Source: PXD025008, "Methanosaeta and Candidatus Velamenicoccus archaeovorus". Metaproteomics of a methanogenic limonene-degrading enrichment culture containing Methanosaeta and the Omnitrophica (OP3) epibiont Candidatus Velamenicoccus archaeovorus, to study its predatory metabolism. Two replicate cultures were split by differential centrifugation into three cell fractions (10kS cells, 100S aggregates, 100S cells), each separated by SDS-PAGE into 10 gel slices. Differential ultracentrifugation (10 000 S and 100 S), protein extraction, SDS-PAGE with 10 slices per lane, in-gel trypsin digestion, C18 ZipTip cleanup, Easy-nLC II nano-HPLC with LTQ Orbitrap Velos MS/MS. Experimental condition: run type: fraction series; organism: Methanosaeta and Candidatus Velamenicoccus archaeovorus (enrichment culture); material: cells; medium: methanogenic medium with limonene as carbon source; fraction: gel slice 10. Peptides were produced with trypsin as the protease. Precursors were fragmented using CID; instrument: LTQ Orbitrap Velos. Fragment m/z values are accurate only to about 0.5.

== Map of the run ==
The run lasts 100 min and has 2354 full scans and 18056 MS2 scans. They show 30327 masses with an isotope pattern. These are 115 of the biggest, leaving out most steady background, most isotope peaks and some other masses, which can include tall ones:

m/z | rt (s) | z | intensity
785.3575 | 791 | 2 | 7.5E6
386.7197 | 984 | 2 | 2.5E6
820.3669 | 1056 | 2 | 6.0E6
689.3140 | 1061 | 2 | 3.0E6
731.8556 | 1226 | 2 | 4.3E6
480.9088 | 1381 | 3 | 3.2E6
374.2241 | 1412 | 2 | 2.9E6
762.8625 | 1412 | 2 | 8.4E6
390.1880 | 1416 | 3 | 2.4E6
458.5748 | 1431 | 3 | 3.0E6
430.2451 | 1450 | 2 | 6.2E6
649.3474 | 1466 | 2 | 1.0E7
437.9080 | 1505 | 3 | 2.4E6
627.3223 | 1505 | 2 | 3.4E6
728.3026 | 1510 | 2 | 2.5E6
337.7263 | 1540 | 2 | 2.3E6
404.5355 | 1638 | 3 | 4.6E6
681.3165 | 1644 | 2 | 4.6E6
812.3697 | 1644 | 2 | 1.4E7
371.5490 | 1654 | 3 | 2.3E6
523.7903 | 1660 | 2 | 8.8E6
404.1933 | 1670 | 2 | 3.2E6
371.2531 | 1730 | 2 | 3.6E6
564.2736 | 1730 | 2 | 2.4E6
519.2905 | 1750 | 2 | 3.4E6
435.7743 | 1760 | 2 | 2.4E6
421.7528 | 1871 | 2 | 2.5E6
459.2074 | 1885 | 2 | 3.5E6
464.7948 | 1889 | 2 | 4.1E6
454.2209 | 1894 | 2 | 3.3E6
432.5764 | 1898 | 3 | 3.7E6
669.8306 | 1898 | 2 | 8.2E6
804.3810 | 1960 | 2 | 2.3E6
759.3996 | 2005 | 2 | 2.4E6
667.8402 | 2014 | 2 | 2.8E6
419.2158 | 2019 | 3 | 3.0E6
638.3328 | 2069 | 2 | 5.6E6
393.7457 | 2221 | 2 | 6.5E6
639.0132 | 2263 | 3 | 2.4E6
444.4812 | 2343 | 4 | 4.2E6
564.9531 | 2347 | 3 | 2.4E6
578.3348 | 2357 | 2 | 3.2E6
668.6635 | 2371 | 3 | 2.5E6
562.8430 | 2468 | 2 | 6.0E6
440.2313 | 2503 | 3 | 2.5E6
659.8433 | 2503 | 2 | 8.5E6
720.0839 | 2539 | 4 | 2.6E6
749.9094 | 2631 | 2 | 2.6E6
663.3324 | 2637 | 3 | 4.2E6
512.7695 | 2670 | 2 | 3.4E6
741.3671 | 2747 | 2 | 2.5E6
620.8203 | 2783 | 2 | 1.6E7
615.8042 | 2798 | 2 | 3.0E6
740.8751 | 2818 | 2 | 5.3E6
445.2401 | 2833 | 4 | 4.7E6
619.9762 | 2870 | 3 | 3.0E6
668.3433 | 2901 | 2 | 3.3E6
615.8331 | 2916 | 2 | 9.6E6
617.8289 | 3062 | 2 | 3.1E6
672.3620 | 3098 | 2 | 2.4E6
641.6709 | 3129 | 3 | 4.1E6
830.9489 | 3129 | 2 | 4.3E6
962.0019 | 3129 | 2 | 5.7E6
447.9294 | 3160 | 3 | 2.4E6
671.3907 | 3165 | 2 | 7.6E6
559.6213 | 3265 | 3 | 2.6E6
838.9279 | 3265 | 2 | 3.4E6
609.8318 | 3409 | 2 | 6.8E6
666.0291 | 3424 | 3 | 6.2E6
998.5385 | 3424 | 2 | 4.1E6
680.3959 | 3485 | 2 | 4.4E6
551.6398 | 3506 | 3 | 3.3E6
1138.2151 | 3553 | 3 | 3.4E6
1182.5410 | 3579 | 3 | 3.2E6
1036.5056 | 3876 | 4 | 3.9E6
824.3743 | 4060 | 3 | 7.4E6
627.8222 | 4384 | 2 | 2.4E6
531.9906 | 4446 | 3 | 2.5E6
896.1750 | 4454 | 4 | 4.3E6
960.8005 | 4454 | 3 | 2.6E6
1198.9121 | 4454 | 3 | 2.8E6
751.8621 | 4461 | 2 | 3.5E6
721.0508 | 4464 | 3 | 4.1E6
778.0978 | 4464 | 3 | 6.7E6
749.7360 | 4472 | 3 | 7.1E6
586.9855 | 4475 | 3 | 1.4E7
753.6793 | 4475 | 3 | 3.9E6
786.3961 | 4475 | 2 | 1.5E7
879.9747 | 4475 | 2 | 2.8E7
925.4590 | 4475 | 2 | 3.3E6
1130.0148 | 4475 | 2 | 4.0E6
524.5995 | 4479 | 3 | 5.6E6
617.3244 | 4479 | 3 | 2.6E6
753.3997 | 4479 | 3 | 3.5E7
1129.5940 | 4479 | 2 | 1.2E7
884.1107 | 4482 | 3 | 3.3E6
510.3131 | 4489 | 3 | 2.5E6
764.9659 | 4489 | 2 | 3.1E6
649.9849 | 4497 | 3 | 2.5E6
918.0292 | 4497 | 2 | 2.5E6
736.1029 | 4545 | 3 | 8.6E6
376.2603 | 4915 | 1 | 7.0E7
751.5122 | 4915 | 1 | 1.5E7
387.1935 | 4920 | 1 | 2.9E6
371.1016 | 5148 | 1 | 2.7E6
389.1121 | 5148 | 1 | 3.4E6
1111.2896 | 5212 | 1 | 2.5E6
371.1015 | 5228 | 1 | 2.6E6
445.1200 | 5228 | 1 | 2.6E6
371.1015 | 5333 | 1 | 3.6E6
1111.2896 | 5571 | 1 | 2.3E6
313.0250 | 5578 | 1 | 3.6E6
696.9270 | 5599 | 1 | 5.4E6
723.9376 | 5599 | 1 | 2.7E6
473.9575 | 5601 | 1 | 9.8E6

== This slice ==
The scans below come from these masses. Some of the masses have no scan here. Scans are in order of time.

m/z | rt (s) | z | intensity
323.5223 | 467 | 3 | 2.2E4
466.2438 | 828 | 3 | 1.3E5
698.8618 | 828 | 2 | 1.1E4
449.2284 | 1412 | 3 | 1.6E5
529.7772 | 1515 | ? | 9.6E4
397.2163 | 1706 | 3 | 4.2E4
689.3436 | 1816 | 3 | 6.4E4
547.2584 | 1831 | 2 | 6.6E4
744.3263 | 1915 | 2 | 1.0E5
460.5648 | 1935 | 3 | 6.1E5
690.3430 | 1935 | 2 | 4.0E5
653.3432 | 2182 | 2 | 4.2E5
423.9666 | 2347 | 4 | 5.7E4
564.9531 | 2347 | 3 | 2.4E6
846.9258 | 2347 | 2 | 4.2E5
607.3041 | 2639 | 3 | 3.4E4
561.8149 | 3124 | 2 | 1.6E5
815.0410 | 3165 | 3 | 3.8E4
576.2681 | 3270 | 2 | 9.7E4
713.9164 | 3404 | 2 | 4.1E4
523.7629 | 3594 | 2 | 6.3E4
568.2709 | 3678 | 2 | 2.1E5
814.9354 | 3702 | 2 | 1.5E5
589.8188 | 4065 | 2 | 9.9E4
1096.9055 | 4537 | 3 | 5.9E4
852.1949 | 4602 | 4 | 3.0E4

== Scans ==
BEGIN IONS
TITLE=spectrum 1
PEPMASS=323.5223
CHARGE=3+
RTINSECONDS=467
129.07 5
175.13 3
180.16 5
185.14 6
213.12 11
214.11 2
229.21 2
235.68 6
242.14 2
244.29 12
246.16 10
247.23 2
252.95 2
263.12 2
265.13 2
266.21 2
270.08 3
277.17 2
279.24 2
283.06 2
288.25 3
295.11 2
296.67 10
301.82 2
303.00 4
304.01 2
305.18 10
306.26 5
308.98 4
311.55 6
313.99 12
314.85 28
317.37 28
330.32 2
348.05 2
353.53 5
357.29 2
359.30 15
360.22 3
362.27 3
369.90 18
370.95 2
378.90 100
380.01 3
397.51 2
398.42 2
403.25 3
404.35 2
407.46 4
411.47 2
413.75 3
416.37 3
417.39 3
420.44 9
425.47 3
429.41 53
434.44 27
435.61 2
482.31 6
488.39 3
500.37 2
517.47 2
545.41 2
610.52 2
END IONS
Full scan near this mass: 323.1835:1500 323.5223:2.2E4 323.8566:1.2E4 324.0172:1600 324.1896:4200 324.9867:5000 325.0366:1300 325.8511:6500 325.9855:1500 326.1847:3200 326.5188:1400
Top hit: no peptide assigned

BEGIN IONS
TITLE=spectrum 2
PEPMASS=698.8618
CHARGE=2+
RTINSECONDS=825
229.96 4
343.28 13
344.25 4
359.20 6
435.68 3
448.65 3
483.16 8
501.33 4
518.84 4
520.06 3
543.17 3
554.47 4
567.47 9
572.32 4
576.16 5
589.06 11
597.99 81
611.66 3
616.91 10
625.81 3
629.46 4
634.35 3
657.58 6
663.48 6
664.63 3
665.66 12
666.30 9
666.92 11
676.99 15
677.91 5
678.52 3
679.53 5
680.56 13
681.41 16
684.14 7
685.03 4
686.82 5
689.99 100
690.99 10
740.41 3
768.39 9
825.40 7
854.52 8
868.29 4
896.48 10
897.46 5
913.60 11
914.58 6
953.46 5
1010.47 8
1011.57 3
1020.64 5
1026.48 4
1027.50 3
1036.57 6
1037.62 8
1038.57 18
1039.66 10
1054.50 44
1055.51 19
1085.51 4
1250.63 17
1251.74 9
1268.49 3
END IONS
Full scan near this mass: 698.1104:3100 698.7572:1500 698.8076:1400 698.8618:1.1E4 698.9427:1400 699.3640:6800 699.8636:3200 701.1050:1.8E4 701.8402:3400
Top hit: SDRPSPQGAGTPVK
Chance of being right: 99%
Alternatives: none found
Ion assignments:
| m/z | ion |
|---|---|
| 343.28 | y3 |
| 359.20 | b3 |
| 501.33 | y5 |
| 543.17 | b5 |
| 572.32 | y6 |
| 589.06 | y12-H2O^2 |
| 597.99 | y12^2 |
| 629.46 | y7 |
| 689.99 | p-H2O^2 |
| 768.39 | b7 |
| 825.40 | b8 |
| 854.52 | y9 |
| 896.48 | b9 |
| 897.46 | b9 isotope |
| 953.46 | b10 |
| 1020.64 | y11-H2O |
| 1026.48 | a11 |
| 1036.57 | b11-H2O |
| 1038.57 | y11 |
| 1039.66 | y11 isotope |
| 1054.50 | b11 |
| 1055.51 | b11 isotope |
| 1250.63 | b13 |
| 1251.74 | b13 isotope |

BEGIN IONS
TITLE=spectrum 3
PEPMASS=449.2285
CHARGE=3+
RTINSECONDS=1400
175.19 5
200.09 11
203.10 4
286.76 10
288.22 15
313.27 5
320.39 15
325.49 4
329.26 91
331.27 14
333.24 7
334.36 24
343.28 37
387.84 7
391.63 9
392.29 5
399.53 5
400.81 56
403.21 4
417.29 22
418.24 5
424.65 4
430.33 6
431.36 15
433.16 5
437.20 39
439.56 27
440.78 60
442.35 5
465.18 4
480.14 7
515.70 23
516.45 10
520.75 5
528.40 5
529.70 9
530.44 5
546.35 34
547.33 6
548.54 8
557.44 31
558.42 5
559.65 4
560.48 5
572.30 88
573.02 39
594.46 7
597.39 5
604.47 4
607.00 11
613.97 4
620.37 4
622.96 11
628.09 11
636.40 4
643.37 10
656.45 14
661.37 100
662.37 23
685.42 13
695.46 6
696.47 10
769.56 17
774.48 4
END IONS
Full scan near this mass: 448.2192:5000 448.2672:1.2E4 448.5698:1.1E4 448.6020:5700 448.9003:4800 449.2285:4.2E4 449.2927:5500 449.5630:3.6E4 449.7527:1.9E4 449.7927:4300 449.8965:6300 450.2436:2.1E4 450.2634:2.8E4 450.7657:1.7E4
Top hit: TGRQEIDEELR
Chance of being right: 99%
Alternatives: none found
Ion assignments:
| m/z | ion |
|---|---|
| 175.19 | y1 |
| 286.76 | b5^2 |
| 288.22 | y2 |
| 331.27 | y5^2 |
| 334.36 | b6-H2O^2 |
| 343.28 | b6^2 |
| 387.84 | y6^2 |
| 400.81 | b7^2 |
| 417.29 | y3 |
| 418.24 | y3 isotope |
| 528.40 | y4-H2O |
| 529.70 | b9^2 |
| 546.35 | y4 |
| 547.33 | y4 isotope |
| 572.30 | b5 |
| 594.46 | y9^2 |
| 622.96 | y10^2 |
| 643.37 | y5-H2O |
| 661.37 | y5 |
| 662.37 | y5 isotope |
| 685.42 | b6 |
| 774.48 | y6 |

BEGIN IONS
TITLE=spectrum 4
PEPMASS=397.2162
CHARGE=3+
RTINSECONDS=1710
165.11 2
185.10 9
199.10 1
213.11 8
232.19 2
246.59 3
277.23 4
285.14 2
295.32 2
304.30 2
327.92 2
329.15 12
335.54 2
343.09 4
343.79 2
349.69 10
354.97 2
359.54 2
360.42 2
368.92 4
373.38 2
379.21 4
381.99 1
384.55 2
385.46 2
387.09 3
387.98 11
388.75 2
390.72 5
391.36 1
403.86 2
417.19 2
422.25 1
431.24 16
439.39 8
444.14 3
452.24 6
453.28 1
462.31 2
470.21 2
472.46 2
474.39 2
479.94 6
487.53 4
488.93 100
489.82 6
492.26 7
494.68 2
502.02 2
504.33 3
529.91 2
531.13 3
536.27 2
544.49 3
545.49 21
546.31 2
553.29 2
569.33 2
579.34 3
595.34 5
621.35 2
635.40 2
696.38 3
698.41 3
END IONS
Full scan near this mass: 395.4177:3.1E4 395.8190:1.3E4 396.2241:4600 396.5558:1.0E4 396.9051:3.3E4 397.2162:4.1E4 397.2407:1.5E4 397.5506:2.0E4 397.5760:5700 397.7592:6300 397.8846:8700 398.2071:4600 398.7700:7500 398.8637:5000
Top hit: ARLEVEYPGR
Chance of being right: 70%
Alternatives: none found
Ion assignments:
| m/z | ion |
|---|---|
| 329.15 | y3 |
| 349.69 | b6^2 |
| 431.24 | b7^2 |
| 452.24 | b4-H2O |
| 453.28 | b4-H2O isotope |
| 470.21 | b4 |
| 479.94 | b8^2 |
| 492.26 | y4 |
| 569.33 | b5 |
| 698.41 | b6 |

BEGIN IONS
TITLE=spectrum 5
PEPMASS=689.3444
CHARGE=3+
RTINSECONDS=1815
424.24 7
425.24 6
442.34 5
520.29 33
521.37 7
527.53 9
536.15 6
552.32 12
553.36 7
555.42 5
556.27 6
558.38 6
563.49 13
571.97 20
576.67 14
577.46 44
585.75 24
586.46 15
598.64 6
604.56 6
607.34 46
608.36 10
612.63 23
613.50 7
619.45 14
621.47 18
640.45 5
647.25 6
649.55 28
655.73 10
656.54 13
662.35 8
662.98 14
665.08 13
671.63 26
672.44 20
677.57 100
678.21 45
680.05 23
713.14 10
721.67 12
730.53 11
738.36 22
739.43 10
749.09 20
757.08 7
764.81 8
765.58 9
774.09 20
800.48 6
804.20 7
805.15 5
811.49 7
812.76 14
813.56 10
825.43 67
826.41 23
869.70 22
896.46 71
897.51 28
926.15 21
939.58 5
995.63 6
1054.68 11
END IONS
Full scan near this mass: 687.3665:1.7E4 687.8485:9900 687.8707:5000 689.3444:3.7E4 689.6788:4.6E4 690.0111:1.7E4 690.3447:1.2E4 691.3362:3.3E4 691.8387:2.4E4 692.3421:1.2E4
Top hit: QSIIQSGDKNVASMSGSASAK
Chance of being right: 99%
Alternatives: none found
Ion assignments:
| m/z | ion |
|---|---|
| 424.24 | b4-H2O |
| 442.34 | b4 |
| 520.29 | y6 |
| 521.37 | y6 isotope |
| 552.32 | b5-H2O |
| 555.42 | y12^2 |
| 585.75 | b11^2 |
| 607.34 | y7 |
| 608.36 | y7 isotope |
| 619.45 | y13^2 |
| 621.47 | b12^2 |
| 640.45 | b6-NH3 |
| 665.08 | b13^2 |
| 730.53 | b14^2 |
| 738.36 | y8 |
| 739.43 | y8 isotope |
| 749.09 | y16^2 |
| 774.09 | b15^2 |
| 811.49 | b8-H2O |
| 825.43 | y9 |
| 826.41 | y9 isotope |
| 869.70 | y18^2 |
| 896.46 | y10 |
| 897.51 | y10 isotope |
| 926.15 | y19^2 |
| 939.58 | b9-H2O |
| 995.63 | y11 |

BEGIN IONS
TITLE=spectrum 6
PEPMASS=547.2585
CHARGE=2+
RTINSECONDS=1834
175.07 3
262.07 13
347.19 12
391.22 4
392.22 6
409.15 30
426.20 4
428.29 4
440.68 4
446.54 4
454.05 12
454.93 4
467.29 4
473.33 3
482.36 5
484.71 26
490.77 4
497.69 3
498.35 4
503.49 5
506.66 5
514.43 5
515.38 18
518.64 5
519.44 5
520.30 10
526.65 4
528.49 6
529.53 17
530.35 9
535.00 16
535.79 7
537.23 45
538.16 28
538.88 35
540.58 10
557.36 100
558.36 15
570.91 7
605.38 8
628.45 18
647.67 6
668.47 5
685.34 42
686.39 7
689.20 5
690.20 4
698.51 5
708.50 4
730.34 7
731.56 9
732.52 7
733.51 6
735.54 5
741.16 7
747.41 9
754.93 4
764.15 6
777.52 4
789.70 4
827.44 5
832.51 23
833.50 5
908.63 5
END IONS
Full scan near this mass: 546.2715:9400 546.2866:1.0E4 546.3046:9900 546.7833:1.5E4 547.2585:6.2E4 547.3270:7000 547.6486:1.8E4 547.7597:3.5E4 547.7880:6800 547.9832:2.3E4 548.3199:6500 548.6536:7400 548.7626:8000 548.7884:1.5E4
Top hit: M(+15.99)NFQPLGDR
Chance of being right: 99%
Alternatives: none found
Ion assignments:
| m/z | ion |
|---|---|
| 175.07 | y1 |
| 262.07 | b2 |
| 347.19 | y3 |
| 391.22 | b3-H2O |
| 392.22 | b3-NH3 |
| 409.15 | b3 |
| 520.30 | b4-NH3 |
| 537.23 | b4 |
| 557.36 | y5 |
| 558.36 | y5 isotope |
| 685.34 | y6 |
| 686.39 | y6 isotope |
| 730.34 | b6-NH3 |
| 747.41 | b6 |
| 832.51 | y7 |
| 833.50 | y7 isotope |

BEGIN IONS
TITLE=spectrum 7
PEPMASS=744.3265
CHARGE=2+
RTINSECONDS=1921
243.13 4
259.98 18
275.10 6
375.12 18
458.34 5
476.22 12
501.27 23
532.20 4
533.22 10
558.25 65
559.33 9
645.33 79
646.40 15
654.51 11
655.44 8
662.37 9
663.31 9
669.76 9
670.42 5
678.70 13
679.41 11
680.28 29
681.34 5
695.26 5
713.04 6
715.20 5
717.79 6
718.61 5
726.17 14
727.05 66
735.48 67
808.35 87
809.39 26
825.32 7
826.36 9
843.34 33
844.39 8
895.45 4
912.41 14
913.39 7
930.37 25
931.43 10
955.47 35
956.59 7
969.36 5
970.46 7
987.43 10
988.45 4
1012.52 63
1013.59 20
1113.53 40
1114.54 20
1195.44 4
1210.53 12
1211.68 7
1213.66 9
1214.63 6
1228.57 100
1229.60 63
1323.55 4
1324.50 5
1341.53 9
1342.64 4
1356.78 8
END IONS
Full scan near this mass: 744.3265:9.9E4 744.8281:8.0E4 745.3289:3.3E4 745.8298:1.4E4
Top hit: MQDTGFYSGPEQK
Chance of being right: 99%
Alternatives: none found
Ion assignments:
| m/z | ion |
|---|---|
| 243.13 | b2-NH3 |
| 259.98 | b2 |
| 275.10 | y2 |
| 375.12 | b3 |
| 476.22 | b4 |
| 501.27 | y4 |
| 533.22 | b5 |
| 558.25 | y5 |
| 559.33 | y5 isotope |
| 645.33 | y6 |
| 646.40 | y6 isotope |
| 669.76 | y12-H2O^2 |
| 678.70 | y12^2 |
| 680.28 | b6 |
| 681.34 | b6 isotope |
| 735.48 | p-H2O^2 |
| 808.35 | y7 |
| 809.39 | y7 isotope |
| 825.32 | b7-H2O |
| 826.36 | b7-NH3 |
| 843.34 | b7 |
| 844.39 | b7 isotope |
| 912.41 | b8-H2O |
| 930.37 | b8 |
| 931.43 | b8 isotope |
| 955.47 | y8 |
| 956.59 | y8 isotope |
| 969.36 | b9-H2O |
| 970.46 | b9-NH3 |
| 987.43 | b9 |
| 988.45 | b9 isotope |
| 1012.52 | y9 |
| 1013.59 | y9 isotope |
| 1113.53 | y10 |
| 1114.54 | y10 isotope |
| 1195.44 | b11-H2O |
| 1210.53 | y11-H2O |
| 1211.68 | y11-H2O isotope |
| 1228.57 | y11 |
| 1229.60 | y11 isotope |
| 1323.55 | b12-H2O |
| 1324.50 | b12-NH3 |
| 1341.53 | b12 |
| 1342.64 | b12 isotope |

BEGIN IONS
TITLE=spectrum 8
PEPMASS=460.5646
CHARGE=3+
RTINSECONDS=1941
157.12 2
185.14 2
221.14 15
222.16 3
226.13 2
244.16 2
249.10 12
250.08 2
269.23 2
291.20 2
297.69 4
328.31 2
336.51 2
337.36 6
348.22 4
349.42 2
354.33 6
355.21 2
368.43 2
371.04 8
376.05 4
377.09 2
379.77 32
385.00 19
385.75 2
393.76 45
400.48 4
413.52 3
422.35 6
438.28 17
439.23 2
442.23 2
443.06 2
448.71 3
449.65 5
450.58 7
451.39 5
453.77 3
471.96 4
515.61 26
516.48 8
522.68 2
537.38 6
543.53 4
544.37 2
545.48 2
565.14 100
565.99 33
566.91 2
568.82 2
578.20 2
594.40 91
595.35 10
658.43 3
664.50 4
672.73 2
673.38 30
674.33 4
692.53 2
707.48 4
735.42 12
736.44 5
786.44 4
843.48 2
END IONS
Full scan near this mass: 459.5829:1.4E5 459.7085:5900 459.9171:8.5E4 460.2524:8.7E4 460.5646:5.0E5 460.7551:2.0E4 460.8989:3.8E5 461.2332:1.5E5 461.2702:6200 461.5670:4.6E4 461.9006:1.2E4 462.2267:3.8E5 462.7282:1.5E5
Top hit: DKEGNEIGVFSGK
Chance of being right: 99%
Alternatives: none found
Ion assignments:
| m/z | ion |
|---|---|
| 297.69 | y6^2 |
| 337.36 | b6^2 |
| 354.33 | y7^2 |
| 385.00 | b7-H2O^2 |
| 393.76 | b7^2 |
| 438.28 | y4 |
| 439.23 | y4 isotope |
| 471.96 | b9^2 |
| 537.38 | y5 |
| 545.48 | b10^2 |
| 594.40 | y6 |
| 595.35 | y6 isotope |
| 673.38 | b6 |
| 674.33 | b6 isotope |
| 707.48 | y7 |
| 786.44 | b7 |

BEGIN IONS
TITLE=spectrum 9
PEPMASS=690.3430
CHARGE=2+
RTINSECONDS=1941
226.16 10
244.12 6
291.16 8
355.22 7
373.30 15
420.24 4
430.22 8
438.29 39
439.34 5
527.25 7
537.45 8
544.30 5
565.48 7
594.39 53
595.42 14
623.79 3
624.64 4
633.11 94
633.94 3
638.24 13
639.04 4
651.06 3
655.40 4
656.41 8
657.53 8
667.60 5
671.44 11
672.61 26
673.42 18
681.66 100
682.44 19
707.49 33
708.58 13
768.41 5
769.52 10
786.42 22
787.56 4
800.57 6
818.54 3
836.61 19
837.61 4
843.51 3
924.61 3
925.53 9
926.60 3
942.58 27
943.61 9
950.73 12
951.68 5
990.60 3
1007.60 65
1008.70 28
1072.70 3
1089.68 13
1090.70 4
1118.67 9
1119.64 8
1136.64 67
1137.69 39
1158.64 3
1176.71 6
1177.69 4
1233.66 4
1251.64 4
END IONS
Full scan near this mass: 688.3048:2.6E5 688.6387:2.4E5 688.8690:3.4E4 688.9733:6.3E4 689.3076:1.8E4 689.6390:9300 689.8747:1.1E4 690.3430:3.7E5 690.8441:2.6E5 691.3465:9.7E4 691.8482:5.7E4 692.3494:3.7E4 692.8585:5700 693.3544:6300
The same neutral mass as scan 8, at another charge and at about the same time. Recurring here: that scan's b6, b7, y4, y5, y6 and y7.
Top hit: DKEGNEIGVFSGK
Chance of being right: 99%
Alternatives: none found
Ion assignments:
| m/z | ion |
|---|---|
| 226.16 | b2-H2O |
| 244.12 | b2 |
| 291.16 | y3 |
| 355.22 | b3-H2O |
| 373.30 | b3 |
| 420.24 | y4-H2O |
| 430.22 | b4 |
| 438.29 | y4 |
| 439.34 | y4 isotope |
| 527.25 | b5-NH3 |
| 537.45 | y5 |
| 544.30 | b5 |
| 594.39 | y6 |
| 595.42 | y6 isotope |
| 633.11 | y12^2 |
| 655.40 | b6-H2O |
| 656.41 | b6-NH3 |
| 673.42 | b6 |
| 681.66 | p-H2O^2 |
| 707.49 | y7 |
| 708.58 | y7 isotope |
| 768.41 | b7-H2O |
| 769.52 | b7-NH3 |
| 786.42 | b7 |
| 787.56 | b7 isotope |
| 818.54 | y8-H2O |
| 836.61 | y8 |
| 837.61 | y8 isotope |
| 843.51 | b8 |
| 924.61 | b9-H2O |
| 925.53 | b9-NH3 |
| 926.60 | b9-NH3 isotope |
| 942.58 | b9 |
| 943.61 | b9 isotope |
| 950.73 | y9 |
| 951.68 | y9 isotope |
| 990.60 | y10-NH3 |
| 1007.60 | y10 |
| 1008.70 | y10 isotope |
| 1072.70 | b10-NH3 |
| 1089.68 | b10 |
| 1090.70 | b10 isotope |
| 1118.67 | y11-H2O |
| 1136.64 | y11 |
| 1137.69 | y11 isotope |
| 1158.64 | b11-H2O |
| 1176.71 | b11 |
| 1177.69 | b11 isotope |
| 1233.66 | b12 |

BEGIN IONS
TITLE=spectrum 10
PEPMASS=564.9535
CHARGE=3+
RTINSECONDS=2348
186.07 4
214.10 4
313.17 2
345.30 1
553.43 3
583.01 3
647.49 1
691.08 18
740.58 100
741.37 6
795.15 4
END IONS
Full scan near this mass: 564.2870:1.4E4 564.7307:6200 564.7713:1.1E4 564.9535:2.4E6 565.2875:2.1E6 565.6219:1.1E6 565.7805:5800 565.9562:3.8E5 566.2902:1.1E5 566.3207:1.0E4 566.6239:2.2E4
Top hit: NVVSEFNVDPTESKK
Chance of being right: 90%
Alternatives: none found
Ion assignments:
| m/z | ion |
|---|---|
| 186.07 | a2 |
| 214.10 | b2 |
| 313.17 | b3 |
| 583.01 | y10^2 |
| 691.08 | y12^2 |
| 740.58 | y13^2 |

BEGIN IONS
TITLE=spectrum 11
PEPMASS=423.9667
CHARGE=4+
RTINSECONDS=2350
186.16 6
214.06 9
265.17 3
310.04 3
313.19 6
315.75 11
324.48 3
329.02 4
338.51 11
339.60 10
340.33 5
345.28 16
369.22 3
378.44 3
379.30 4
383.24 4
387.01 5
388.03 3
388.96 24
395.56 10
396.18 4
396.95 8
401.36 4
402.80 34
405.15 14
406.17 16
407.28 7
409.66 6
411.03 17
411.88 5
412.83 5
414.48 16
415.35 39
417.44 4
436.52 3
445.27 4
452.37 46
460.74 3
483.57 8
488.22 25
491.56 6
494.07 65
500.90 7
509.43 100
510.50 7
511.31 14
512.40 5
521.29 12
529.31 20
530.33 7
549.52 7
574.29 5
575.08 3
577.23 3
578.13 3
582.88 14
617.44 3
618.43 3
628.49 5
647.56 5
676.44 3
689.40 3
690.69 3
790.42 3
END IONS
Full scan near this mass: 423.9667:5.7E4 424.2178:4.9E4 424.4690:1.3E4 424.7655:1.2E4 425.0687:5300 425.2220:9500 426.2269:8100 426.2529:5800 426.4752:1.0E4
The same neutral mass as scan 10, in a different charge state and at about the same time. Recurring here: that scan's b2, b3 and y10^2.
Top hit: NVVSEFNVDPTESKK
Chance of being right: 99%
Alternatives: none found
Ion assignments:
| m/z | ion |
|---|---|
| 186.16 | a2 |
| 214.06 | b2 |
| 313.19 | b3 |
| 345.28 | y6^2 or y3-NH3 |
| 388.96 | y10^3 |
| 395.56 | b7^2 |
| 402.80 | y7^2 |
| 452.37 | y8^2 |
| 494.07 | y13^3 or b9-H2O^2 |
| 509.43 | y9^2 |
| 511.31 | b5-H2O |
| 512.40 | b5-H2O isotope |
| 529.31 | b5 |
| 530.33 | b5 isotope |
| 582.88 | y10^2 |
| 676.44 | b6 |
| 689.40 | y6 |
| 790.42 | b7 |

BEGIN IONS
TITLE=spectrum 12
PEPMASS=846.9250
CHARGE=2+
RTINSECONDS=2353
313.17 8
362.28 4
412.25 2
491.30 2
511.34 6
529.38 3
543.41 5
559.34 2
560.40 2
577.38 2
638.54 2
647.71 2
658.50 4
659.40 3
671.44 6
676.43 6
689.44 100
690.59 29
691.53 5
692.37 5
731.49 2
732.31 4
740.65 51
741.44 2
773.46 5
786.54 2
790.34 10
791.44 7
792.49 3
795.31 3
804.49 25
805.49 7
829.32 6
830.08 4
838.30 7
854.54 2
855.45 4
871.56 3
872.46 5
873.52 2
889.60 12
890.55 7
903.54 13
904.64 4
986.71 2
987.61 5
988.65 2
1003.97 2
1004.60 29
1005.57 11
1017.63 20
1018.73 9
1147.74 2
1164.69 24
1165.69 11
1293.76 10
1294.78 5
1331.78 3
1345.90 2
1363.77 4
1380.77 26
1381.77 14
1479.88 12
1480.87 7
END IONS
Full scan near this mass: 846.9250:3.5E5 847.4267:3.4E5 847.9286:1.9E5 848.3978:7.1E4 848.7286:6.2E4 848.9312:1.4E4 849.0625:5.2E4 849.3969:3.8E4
Same neutral mass as scan 11, in a different charge state and at about the same time. Shared peaks include that scan's b3, b5, b6 and y6.
Top hit: NVVSEFNVDPTESKK
Chance of being right: 99%
Alternatives: none found
Ion assignments:
| m/z | ion |
|---|---|
| 313.17 | b3 |
| 362.28 | y3 |
| 491.30 | y4 |
| 511.34 | b5-H2O |
| 529.38 | b5 |
| 658.50 | b6-H2O |
| 671.44 | y6-H2O |
| 676.43 | b6 |
| 689.44 | y6 |
| 690.59 | y6 isotope |
| 740.65 | y13^2 |
| 773.46 | b7-NH3 |
| 786.54 | y7-H2O |
| 790.34 | b7 or y14^2 |
| 804.49 | y7 |
| 805.49 | y7 isotope |
| 871.56 | b8-H2O |
| 872.46 | b8-NH3 |
| 873.52 | b8-NH3 isotope |
| 889.60 | b8 |
| 890.55 | b8 isotope |
| 903.54 | y8 |
| 904.64 | y8 isotope |
| 987.61 | b9-NH3 |
| 988.65 | b9-NH3 isotope |
| 1004.60 | b9 |
| 1005.57 | b9 isotope |
| 1017.63 | y9 |
| 1018.73 | y9 isotope |
| 1164.69 | y10 |
| 1165.69 | y10 isotope |
| 1293.76 | y11 |
| 1294.78 | y11 isotope |
| 1331.78 | b12 |
| 1363.77 | y12-NH3 |
| 1380.77 | y12 |
| 1381.77 | y12 isotope |
| 1479.88 | y13 |
| 1480.87 | y13 isotope |

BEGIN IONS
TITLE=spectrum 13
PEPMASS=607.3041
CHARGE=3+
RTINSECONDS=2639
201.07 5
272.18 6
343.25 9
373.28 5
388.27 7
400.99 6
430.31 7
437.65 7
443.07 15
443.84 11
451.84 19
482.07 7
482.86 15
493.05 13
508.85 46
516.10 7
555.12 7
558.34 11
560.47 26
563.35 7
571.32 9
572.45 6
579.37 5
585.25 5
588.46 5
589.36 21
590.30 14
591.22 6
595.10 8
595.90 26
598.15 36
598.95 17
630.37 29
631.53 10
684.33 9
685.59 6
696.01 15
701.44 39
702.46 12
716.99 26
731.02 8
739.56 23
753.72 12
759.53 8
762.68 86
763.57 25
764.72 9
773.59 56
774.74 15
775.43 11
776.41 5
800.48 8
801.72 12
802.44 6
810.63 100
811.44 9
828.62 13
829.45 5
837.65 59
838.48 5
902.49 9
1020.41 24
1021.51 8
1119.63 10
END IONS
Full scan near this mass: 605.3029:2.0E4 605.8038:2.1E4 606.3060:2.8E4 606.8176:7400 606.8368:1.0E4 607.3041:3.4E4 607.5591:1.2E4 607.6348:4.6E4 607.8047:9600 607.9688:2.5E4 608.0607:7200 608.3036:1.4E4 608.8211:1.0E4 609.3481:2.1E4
Top hit: SLAASGASMDEVANQIQK
Chance of being right: 90%
Alternatives: none found
Ion assignments:
| m/z | ion |
|---|---|
| 201.07 | b2 |
| 272.18 | b3 |
| 343.25 | b4 |
| 388.27 | y3 |
| 400.99 | y7^2 |
| 430.31 | b5 |
| 558.34 | b7 |
| 560.47 | b12^2 |
| 579.37 | y10-H2O^2 |
| 588.46 | y10^2 |
| 595.90 | b13^2 |
| 630.37 | y5 |
| 631.53 | y5 isotope |
| 684.33 | y6-NH3 |
| 696.01 | y13^2 |
| 701.44 | y6 |
| 702.46 | y6 isotope |
| 716.99 | b15^2 |
| 739.56 | y14^2 |
| 773.59 | b16^2 |
| 800.48 | y7 |
| 810.63 | y16^2 |
| 828.62 | b17-H2O^2 |
| 837.65 | b17^2 |
| 1020.41 | b11 |
| 1021.51 | b11 isotope |
| 1119.63 | b12 |

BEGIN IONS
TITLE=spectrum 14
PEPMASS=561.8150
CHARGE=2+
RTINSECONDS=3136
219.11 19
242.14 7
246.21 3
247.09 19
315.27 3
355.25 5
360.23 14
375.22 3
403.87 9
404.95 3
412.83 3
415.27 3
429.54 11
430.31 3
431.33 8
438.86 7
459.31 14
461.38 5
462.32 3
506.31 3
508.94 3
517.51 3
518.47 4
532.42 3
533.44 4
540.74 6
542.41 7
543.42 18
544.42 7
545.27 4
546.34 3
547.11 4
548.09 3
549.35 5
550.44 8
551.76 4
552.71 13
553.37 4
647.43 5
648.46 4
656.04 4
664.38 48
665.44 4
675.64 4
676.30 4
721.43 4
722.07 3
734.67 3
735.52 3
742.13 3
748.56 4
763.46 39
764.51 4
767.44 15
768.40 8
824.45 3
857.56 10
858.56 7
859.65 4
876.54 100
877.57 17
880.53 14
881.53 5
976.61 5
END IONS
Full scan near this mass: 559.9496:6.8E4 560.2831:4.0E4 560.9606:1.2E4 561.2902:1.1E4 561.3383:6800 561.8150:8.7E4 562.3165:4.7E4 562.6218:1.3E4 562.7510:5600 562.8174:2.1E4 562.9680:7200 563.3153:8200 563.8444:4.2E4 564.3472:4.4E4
Top hit: FVLVTGMEVK
Chance of being right: 99%
Alternatives: none found
Ion assignments:
| m/z | ion |
|---|---|
| 219.11 | a2 |
| 246.21 | y2 |
| 247.09 | b2 |
| 360.23 | b3 |
| 375.22 | y3 |
| 431.33 | a4 |
| 459.31 | b4 |
| 506.31 | y4 |
| 532.42 | a5 |
| 542.41 | b5-H2O |
| 552.71 | p-H2O^2 |
| 647.43 | y6-NH3 |
| 664.38 | y6 |
| 665.44 | y6 isotope |
| 748.56 | b7 |
| 763.46 | y7 |
| 764.51 | y7 isotope |
| 876.54 | y8 |
| 976.61 | b9 |

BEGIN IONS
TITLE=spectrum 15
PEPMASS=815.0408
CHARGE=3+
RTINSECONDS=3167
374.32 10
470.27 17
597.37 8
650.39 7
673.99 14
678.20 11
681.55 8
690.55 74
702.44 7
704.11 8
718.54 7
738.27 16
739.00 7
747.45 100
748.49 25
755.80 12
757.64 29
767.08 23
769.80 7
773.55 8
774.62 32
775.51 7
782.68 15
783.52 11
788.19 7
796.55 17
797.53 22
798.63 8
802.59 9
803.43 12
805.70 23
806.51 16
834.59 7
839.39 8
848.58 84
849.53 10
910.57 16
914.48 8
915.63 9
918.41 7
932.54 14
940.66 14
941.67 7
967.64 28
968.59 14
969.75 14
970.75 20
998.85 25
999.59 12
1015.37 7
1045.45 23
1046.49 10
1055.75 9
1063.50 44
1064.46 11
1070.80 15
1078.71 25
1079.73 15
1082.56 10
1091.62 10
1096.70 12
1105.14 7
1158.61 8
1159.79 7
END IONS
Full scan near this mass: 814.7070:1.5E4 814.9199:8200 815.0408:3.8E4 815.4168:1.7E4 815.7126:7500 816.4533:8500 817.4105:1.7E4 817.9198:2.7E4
Top hit: EMGSRLEEMPGEEGYPAYLGAR with an M+1 precursor
Chance of being right: 99%
Alternatives: none found
Ion assignments:
| m/z | ion |
|---|---|
| 374.32 | y7^2 |
| 650.39 | y6 |
| 673.99 | b12^2 |
| 690.55 | y13^2 |
| 747.45 | y7 |
| 748.49 | y7 isotope |
| 767.08 | b14^2 |
| 803.43 | b7 |
| 839.39 | b15-H2O^2 |
| 848.58 | b15^2 |
| 910.57 | y8 |
| 914.48 | b8-H2O |
| 932.54 | b8 or b17^2 |
| 967.64 | y9 |
| 968.59 | y9 isotope |
| 1063.50 | b9 |
| 1064.46 | b9 isotope |
| 1070.80 | b19^2 |
| 1091.62 | y20^2 |
| 1096.70 | y10 |

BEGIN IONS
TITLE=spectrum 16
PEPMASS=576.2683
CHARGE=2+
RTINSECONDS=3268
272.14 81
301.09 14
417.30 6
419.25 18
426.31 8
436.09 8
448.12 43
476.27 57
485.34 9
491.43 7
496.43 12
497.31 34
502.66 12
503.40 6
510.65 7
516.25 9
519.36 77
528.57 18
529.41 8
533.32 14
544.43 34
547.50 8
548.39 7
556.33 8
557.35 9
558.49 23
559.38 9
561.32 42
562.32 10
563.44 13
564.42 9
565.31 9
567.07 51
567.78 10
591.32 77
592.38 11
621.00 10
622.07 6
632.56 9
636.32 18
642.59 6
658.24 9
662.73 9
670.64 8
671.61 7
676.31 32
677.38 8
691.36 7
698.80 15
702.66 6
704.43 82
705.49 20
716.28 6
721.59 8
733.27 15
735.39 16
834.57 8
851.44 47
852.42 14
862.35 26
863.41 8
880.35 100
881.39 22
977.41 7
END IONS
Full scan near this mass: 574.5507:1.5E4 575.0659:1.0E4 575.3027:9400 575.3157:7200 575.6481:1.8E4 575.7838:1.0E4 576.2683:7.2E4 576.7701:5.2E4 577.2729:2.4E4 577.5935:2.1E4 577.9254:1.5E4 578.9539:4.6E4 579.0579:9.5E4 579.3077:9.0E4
Top hit: GGWM(+15.99)LDGFPR
Chance of being right: 99%
Alternatives: none found
Ion assignments:
| m/z | ion |
|---|---|
| 272.14 | y2 |
| 301.09 | b3 |
| 417.30 | y7-H2O^2 |
| 419.25 | y3 |
| 426.31 | y7^2 |
| 448.12 | b4 |
| 476.27 | y4 |
| 519.36 | y8^2 |
| 561.32 | b5 |
| 562.32 | b5 isotope |
| 567.07 | p-H2O^2 |
| 591.32 | y5 |
| 592.38 | y5 isotope |
| 658.24 | b6-H2O |
| 676.31 | b6 |
| 677.38 | b6 isotope |
| 704.43 | y6 |
| 705.49 | y6 isotope |
| 716.28 | b7-NH3 |
| 733.27 | b7 |
| 851.44 | y7 |
| 852.42 | y7 isotope |
| 862.35 | b8-H2O |
| 863.41 | b8-H2O isotope |
| 880.35 | b8 |
| 881.39 | b8 isotope |
| 977.41 | b9 |

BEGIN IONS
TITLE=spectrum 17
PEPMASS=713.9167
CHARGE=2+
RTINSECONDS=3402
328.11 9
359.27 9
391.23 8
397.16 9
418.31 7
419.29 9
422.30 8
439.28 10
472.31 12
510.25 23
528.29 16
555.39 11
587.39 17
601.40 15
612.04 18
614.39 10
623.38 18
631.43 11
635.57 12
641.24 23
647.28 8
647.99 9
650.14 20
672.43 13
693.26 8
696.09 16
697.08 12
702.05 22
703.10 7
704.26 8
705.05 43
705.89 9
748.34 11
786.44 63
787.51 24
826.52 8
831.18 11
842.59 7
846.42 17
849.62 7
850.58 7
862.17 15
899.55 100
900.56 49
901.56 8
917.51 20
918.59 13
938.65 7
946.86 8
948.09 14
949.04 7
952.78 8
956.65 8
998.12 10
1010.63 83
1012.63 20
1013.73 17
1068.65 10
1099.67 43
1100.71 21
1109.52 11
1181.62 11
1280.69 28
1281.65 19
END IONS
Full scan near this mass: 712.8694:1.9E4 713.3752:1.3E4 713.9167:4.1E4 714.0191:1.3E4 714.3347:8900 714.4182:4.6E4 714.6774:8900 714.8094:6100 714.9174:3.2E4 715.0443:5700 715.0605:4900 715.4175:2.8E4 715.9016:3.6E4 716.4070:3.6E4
Top hit: GAAGASILNAELLVK
Chance of being right: 99%
Alternatives: none found
Ion assignments:
| m/z | ion |
|---|---|
| 328.11 | b5 |
| 359.27 | y3 |
| 397.16 | b6-H2O |
| 472.31 | y4 |
| 510.25 | b7-H2O |
| 528.29 | b7 |
| 601.40 | y5 |
| 614.39 | y12^2 |
| 623.38 | b8-H2O |
| 650.14 | y13^2 |
| 672.43 | y6 |
| 705.05 | p-H2O^2 |
| 786.44 | y7 |
| 787.51 | y7 isotope |
| 826.52 | b10 |
| 899.55 | y8 |
| 900.56 | y8 isotope |
| 1012.63 | y9 |
| 1068.65 | b12 |
| 1099.67 | y10 |
| 1100.71 | y10 isotope |
| 1181.62 | b13 |
| 1280.69 | b14 |
| 1281.65 | b14 isotope |

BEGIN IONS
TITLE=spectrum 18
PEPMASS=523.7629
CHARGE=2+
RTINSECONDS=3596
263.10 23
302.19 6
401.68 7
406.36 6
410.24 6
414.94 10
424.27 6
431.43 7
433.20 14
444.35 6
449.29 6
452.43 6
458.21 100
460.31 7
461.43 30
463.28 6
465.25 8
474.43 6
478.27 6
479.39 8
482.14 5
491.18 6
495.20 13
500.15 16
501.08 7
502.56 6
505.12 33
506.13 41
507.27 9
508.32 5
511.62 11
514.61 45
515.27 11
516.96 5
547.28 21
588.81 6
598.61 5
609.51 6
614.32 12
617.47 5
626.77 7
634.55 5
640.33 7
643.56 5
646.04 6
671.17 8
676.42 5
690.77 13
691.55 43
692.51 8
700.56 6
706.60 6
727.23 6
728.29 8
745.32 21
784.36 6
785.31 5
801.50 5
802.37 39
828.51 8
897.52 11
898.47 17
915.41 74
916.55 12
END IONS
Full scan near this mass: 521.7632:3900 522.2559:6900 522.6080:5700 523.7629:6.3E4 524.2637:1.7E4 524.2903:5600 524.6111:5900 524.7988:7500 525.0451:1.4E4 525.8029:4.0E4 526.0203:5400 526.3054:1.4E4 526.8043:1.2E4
Top hit: EQLENMGLL
Chance of being right: 99%
Alternatives: none found
Ion assignments:
| m/z | ion |
|---|---|
| 302.19 | y3 |
| 433.20 | y4 |
| 482.14 | b4-H2O |
| 500.15 | b4 |
| 501.08 | b4 isotope |
| 514.61 | p-H2O^2 |
| 547.28 | y5 |
| 614.32 | b5 |
| 676.42 | y6 |
| 727.23 | b6-H2O |
| 728.29 | b6-NH3 |
| 745.32 | b6 |
| 784.36 | b7-H2O |
| 802.37 | b7 |
| 898.47 | b8-NH3 |
| 915.41 | b8 |
| 916.55 | b8 isotope |

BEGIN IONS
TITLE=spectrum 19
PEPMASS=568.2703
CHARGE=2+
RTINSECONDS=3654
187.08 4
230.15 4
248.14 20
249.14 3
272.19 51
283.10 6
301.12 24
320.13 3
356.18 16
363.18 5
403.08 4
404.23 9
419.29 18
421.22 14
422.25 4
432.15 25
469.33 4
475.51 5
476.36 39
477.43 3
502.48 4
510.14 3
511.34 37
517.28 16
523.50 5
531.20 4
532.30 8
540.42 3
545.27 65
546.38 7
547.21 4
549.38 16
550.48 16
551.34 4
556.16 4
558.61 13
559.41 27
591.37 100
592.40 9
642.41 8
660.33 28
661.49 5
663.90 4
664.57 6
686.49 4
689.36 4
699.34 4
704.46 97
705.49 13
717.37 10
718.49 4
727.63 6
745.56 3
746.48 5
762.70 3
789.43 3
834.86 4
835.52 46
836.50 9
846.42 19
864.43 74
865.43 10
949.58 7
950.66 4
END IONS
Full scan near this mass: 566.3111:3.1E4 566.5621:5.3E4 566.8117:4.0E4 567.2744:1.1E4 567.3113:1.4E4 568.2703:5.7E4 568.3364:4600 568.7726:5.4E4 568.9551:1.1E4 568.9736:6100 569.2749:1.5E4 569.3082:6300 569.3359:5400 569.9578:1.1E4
Compared with scan 16, the neutral mass is about 16.00 Da lighter. The peaks in common include that scan's b3, y2, y3, y4, y5 and y6. Moved by the same mass: that scan's b4 to 432.15, b5 to 545.27, b6 to 660.33, b7 to 717.37, b8 to 864.43.
Top hit: GGWMLDGFPR
Chance of being right: 99%
Alternatives: none found
Ion assignments:
| m/z | ion |
|---|---|
| 272.19 | y2 |
| 283.10 | b3-H2O |
| 301.12 | b3 |
| 404.23 | a4 |
| 419.29 | y3 |
| 432.15 | b4 |
| 476.36 | y4 |
| 477.43 | y4 isotope |
| 511.34 | y8^2 |
| 517.28 | a5 |
| 545.27 | b5 |
| 546.38 | b5 isotope |
| 559.41 | p-H2O^2 |
| 591.37 | y5 |
| 592.40 | y5 isotope |
| 642.41 | b6-H2O |
| 660.33 | b6 |
| 661.49 | b6 isotope |
| 686.49 | y6-H2O |
| 689.36 | a7 |
| 699.34 | b7-H2O |
| 704.46 | y6 |
| 705.49 | y6 isotope |
| 717.37 | b7 |
| 718.49 | b7 isotope |
| 835.52 | y7 |
| 836.50 | y7 isotope |
| 846.42 | b8-H2O |
| 864.43 | b8 |
| 865.43 | b8 isotope |

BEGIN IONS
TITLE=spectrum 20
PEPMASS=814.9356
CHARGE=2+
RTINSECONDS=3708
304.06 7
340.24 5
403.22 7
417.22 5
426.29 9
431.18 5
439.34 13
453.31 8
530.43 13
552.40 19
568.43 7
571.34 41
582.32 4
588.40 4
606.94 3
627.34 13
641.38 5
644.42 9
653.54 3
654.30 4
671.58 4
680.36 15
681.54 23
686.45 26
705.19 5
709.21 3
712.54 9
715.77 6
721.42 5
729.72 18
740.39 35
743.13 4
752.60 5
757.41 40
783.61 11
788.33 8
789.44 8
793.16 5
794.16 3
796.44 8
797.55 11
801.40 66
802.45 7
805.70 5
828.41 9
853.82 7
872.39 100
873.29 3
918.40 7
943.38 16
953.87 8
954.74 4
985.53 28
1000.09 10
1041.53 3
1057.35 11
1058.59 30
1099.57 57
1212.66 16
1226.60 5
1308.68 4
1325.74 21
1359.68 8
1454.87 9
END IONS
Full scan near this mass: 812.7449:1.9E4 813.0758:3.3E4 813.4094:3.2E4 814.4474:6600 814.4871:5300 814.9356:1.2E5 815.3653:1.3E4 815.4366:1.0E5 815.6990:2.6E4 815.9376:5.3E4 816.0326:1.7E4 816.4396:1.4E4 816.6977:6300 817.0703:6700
Top hit: AVVFLNLADDPAVER
Chance of being right: 99%
Alternatives: none found
Ion assignments:
| m/z | ion |
|---|---|
| 304.06 | y2 |
| 403.22 | y3 |
| 417.22 | b4 |
| 530.43 | b5 |
| 571.34 | y5 |
| 606.94 | y11^2 |
| 627.34 | b6-NH3 |
| 644.42 | b6 |
| 680.36 | y12^2 |
| 686.45 | y6 |
| 740.39 | b7-NH3 |
| 757.41 | b7 |
| 801.40 | y7 |
| 802.45 | y7 isotope |
| 828.41 | b8 |
| 872.39 | y8 |
| 873.29 | y8 isotope |
| 985.53 | y9 |
| 1041.53 | b10-NH3 |
| 1058.59 | b10 |
| 1099.57 | y10 |
| 1212.66 | y11 |
| 1226.60 | b12 |
| 1308.68 | b13-NH3 |
| 1325.74 | b13 |
| 1359.68 | y12 |
| 1454.87 | b14 |

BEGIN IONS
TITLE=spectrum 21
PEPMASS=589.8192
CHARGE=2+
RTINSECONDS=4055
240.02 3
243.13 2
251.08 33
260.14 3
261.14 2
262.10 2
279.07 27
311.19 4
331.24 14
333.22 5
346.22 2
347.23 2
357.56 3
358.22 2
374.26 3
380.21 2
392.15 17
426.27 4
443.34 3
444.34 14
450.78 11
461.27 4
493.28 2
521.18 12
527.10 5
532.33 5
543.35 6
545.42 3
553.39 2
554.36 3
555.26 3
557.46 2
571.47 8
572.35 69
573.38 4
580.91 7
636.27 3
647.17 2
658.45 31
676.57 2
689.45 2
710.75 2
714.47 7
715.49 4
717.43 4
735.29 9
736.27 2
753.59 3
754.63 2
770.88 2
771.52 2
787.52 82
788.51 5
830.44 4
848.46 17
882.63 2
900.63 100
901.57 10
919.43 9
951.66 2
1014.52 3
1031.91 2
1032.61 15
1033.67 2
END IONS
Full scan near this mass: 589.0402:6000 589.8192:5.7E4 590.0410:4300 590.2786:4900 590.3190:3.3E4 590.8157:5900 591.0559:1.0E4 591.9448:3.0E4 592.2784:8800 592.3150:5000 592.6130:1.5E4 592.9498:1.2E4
Top hit: DYLEDVIALK
Chance of being right: 99%
Alternatives: none found
Ion assignments:
| m/z | ion |
|---|---|
| 251.08 | a2 |
| 260.14 | y2 |
| 262.10 | b2-NH3 |
| 279.07 | b2 |
| 331.24 | y3 |
| 374.26 | b3-H2O |
| 392.15 | b3 |
| 426.27 | y4-H2O |
| 444.34 | y4 |
| 450.78 | y8^2 |
| 493.28 | a4 |
| 521.18 | b4 |
| 532.33 | y9^2 |
| 543.35 | y5 |
| 580.91 | p-H2O^2 |
| 636.27 | b5 |
| 658.45 | y6 |
| 717.43 | b6-H2O |
| 735.29 | b6 |
| 736.27 | b6 isotope |
| 787.52 | y7 |
| 788.51 | y7 isotope |
| 830.44 | b7-H2O |
| 848.46 | b7 |
| 900.63 | y8 |
| 901.57 | y8 isotope |
| 919.43 | b8 |
| 1014.52 | b9-H2O |
| 1032.61 | b9 |
| 1033.67 | b9 isotope |

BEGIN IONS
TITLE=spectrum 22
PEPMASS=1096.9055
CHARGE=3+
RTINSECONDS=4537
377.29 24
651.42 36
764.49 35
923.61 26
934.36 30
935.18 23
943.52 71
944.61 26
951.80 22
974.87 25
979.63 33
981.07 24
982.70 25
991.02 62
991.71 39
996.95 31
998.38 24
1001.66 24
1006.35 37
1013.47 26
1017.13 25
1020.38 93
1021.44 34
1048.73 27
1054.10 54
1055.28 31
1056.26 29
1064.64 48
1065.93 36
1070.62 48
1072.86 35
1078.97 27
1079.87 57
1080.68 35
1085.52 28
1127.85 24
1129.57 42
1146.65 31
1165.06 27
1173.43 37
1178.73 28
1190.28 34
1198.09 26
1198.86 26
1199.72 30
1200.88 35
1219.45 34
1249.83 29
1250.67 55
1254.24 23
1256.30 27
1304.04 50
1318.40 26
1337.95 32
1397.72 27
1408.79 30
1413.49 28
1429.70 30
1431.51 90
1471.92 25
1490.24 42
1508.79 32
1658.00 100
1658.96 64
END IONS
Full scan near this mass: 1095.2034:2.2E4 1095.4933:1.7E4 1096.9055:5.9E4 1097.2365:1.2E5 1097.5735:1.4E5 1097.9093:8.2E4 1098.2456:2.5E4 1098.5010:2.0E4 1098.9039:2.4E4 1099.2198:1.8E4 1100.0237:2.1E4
Top hit: KLSTSVGDEGGFAPNLQSNEEALGLIIDAITK with an M+1 precursor
Chance of being right: 85%
Alternatives: none found
Ion assignments:
| m/z | ion |
|---|---|
| 943.52 | y9 |
| 944.61 | y9 isotope |
| 951.80 | b19^2 |
| 1013.47 | b11-H2O |
| 1020.38 | y19^2 |
| 1127.85 | y11 |
| 1129.57 | y21^2 |
| 1173.43 | b23^2 |
| 1178.73 | b12 |
| 1250.67 | y24^2 |
| 1429.70 | y28^2 |

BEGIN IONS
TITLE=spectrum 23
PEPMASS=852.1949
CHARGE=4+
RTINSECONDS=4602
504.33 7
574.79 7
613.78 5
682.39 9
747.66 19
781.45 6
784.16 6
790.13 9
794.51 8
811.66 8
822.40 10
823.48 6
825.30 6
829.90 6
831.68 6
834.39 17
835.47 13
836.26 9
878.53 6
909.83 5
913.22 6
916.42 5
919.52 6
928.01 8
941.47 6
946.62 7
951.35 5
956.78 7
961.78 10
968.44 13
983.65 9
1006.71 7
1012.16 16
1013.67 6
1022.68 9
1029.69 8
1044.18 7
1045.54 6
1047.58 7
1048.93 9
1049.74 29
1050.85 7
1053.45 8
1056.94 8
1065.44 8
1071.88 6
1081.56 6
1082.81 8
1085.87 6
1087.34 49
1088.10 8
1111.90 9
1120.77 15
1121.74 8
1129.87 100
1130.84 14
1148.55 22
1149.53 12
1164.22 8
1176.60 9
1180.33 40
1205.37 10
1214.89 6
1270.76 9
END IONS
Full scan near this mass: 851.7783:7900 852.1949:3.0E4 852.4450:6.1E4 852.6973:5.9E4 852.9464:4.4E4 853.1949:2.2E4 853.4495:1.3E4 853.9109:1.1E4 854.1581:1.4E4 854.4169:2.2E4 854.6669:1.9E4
Top hit: VLLMDAFGSITPVENATIEEVNTLSQEMILK
Chance of being right: 90%
Alternatives: none found
Ion assignments:
| m/z | ion |
|---|---|
| 504.33 | y4 |
| 794.51 | b15^2 |
| 829.90 | b16^2 |
| 916.42 | b9-H2O |
| 1022.68 | y18-H2O^2 |
| 1045.54 | y9-NH3 |
| 1047.58 | b10 |
| 1129.87 | y20^2 |
| 1148.55 | b11 |
| 1149.53 | b11 isotope |
| 1176.60 | y10 |
| 1180.33 | y21^2 |
| 1270.76 | b24-H2O^2 |

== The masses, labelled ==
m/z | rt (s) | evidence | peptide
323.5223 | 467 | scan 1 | not assigned
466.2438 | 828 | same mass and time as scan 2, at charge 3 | SDRPSPQGAGTPVK
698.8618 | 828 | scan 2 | SDRPSPQGAGTPVK
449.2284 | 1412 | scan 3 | TGRQEIDEELR
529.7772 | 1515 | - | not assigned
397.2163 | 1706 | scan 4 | ARLEVEYPGR (uncertain)
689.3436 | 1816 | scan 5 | QSIIQSGDKNVASMSGSASAK
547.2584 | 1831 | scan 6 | M(+15.99)NFQPLGDR
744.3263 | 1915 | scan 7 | MQDTGFYSGPEQK
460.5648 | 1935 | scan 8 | DKEGNEIGVFSGK
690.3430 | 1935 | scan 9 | DKEGNEIGVFSGK
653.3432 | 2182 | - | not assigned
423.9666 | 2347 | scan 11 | NVVSEFNVDPTESKK
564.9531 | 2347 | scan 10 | NVVSEFNVDPTESKK
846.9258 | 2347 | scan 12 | NVVSEFNVDPTESKK
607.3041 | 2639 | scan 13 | SLAASGASMDEVANQIQK
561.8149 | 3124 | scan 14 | FVLVTGMEVK
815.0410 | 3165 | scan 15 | EMGSRLEEMPGEEGYPAYLGAR with an M+1 precursor
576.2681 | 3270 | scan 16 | GGWM(+15.99)LDGFPR
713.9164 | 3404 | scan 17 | GAAGASILNAELLVK
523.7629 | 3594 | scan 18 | EQLENMGLL
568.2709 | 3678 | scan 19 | GGWMLDGFPR
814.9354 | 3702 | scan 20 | AVVFLNLADDPAVER
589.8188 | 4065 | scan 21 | DYLEDVIALK
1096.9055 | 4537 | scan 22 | KLSTSVGDEGGFAPNLQSNEEALGLIIDAITK with an M+1 precursor
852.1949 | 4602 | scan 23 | VLLMDAFGSITPVENATIEEVNTLSQEMILK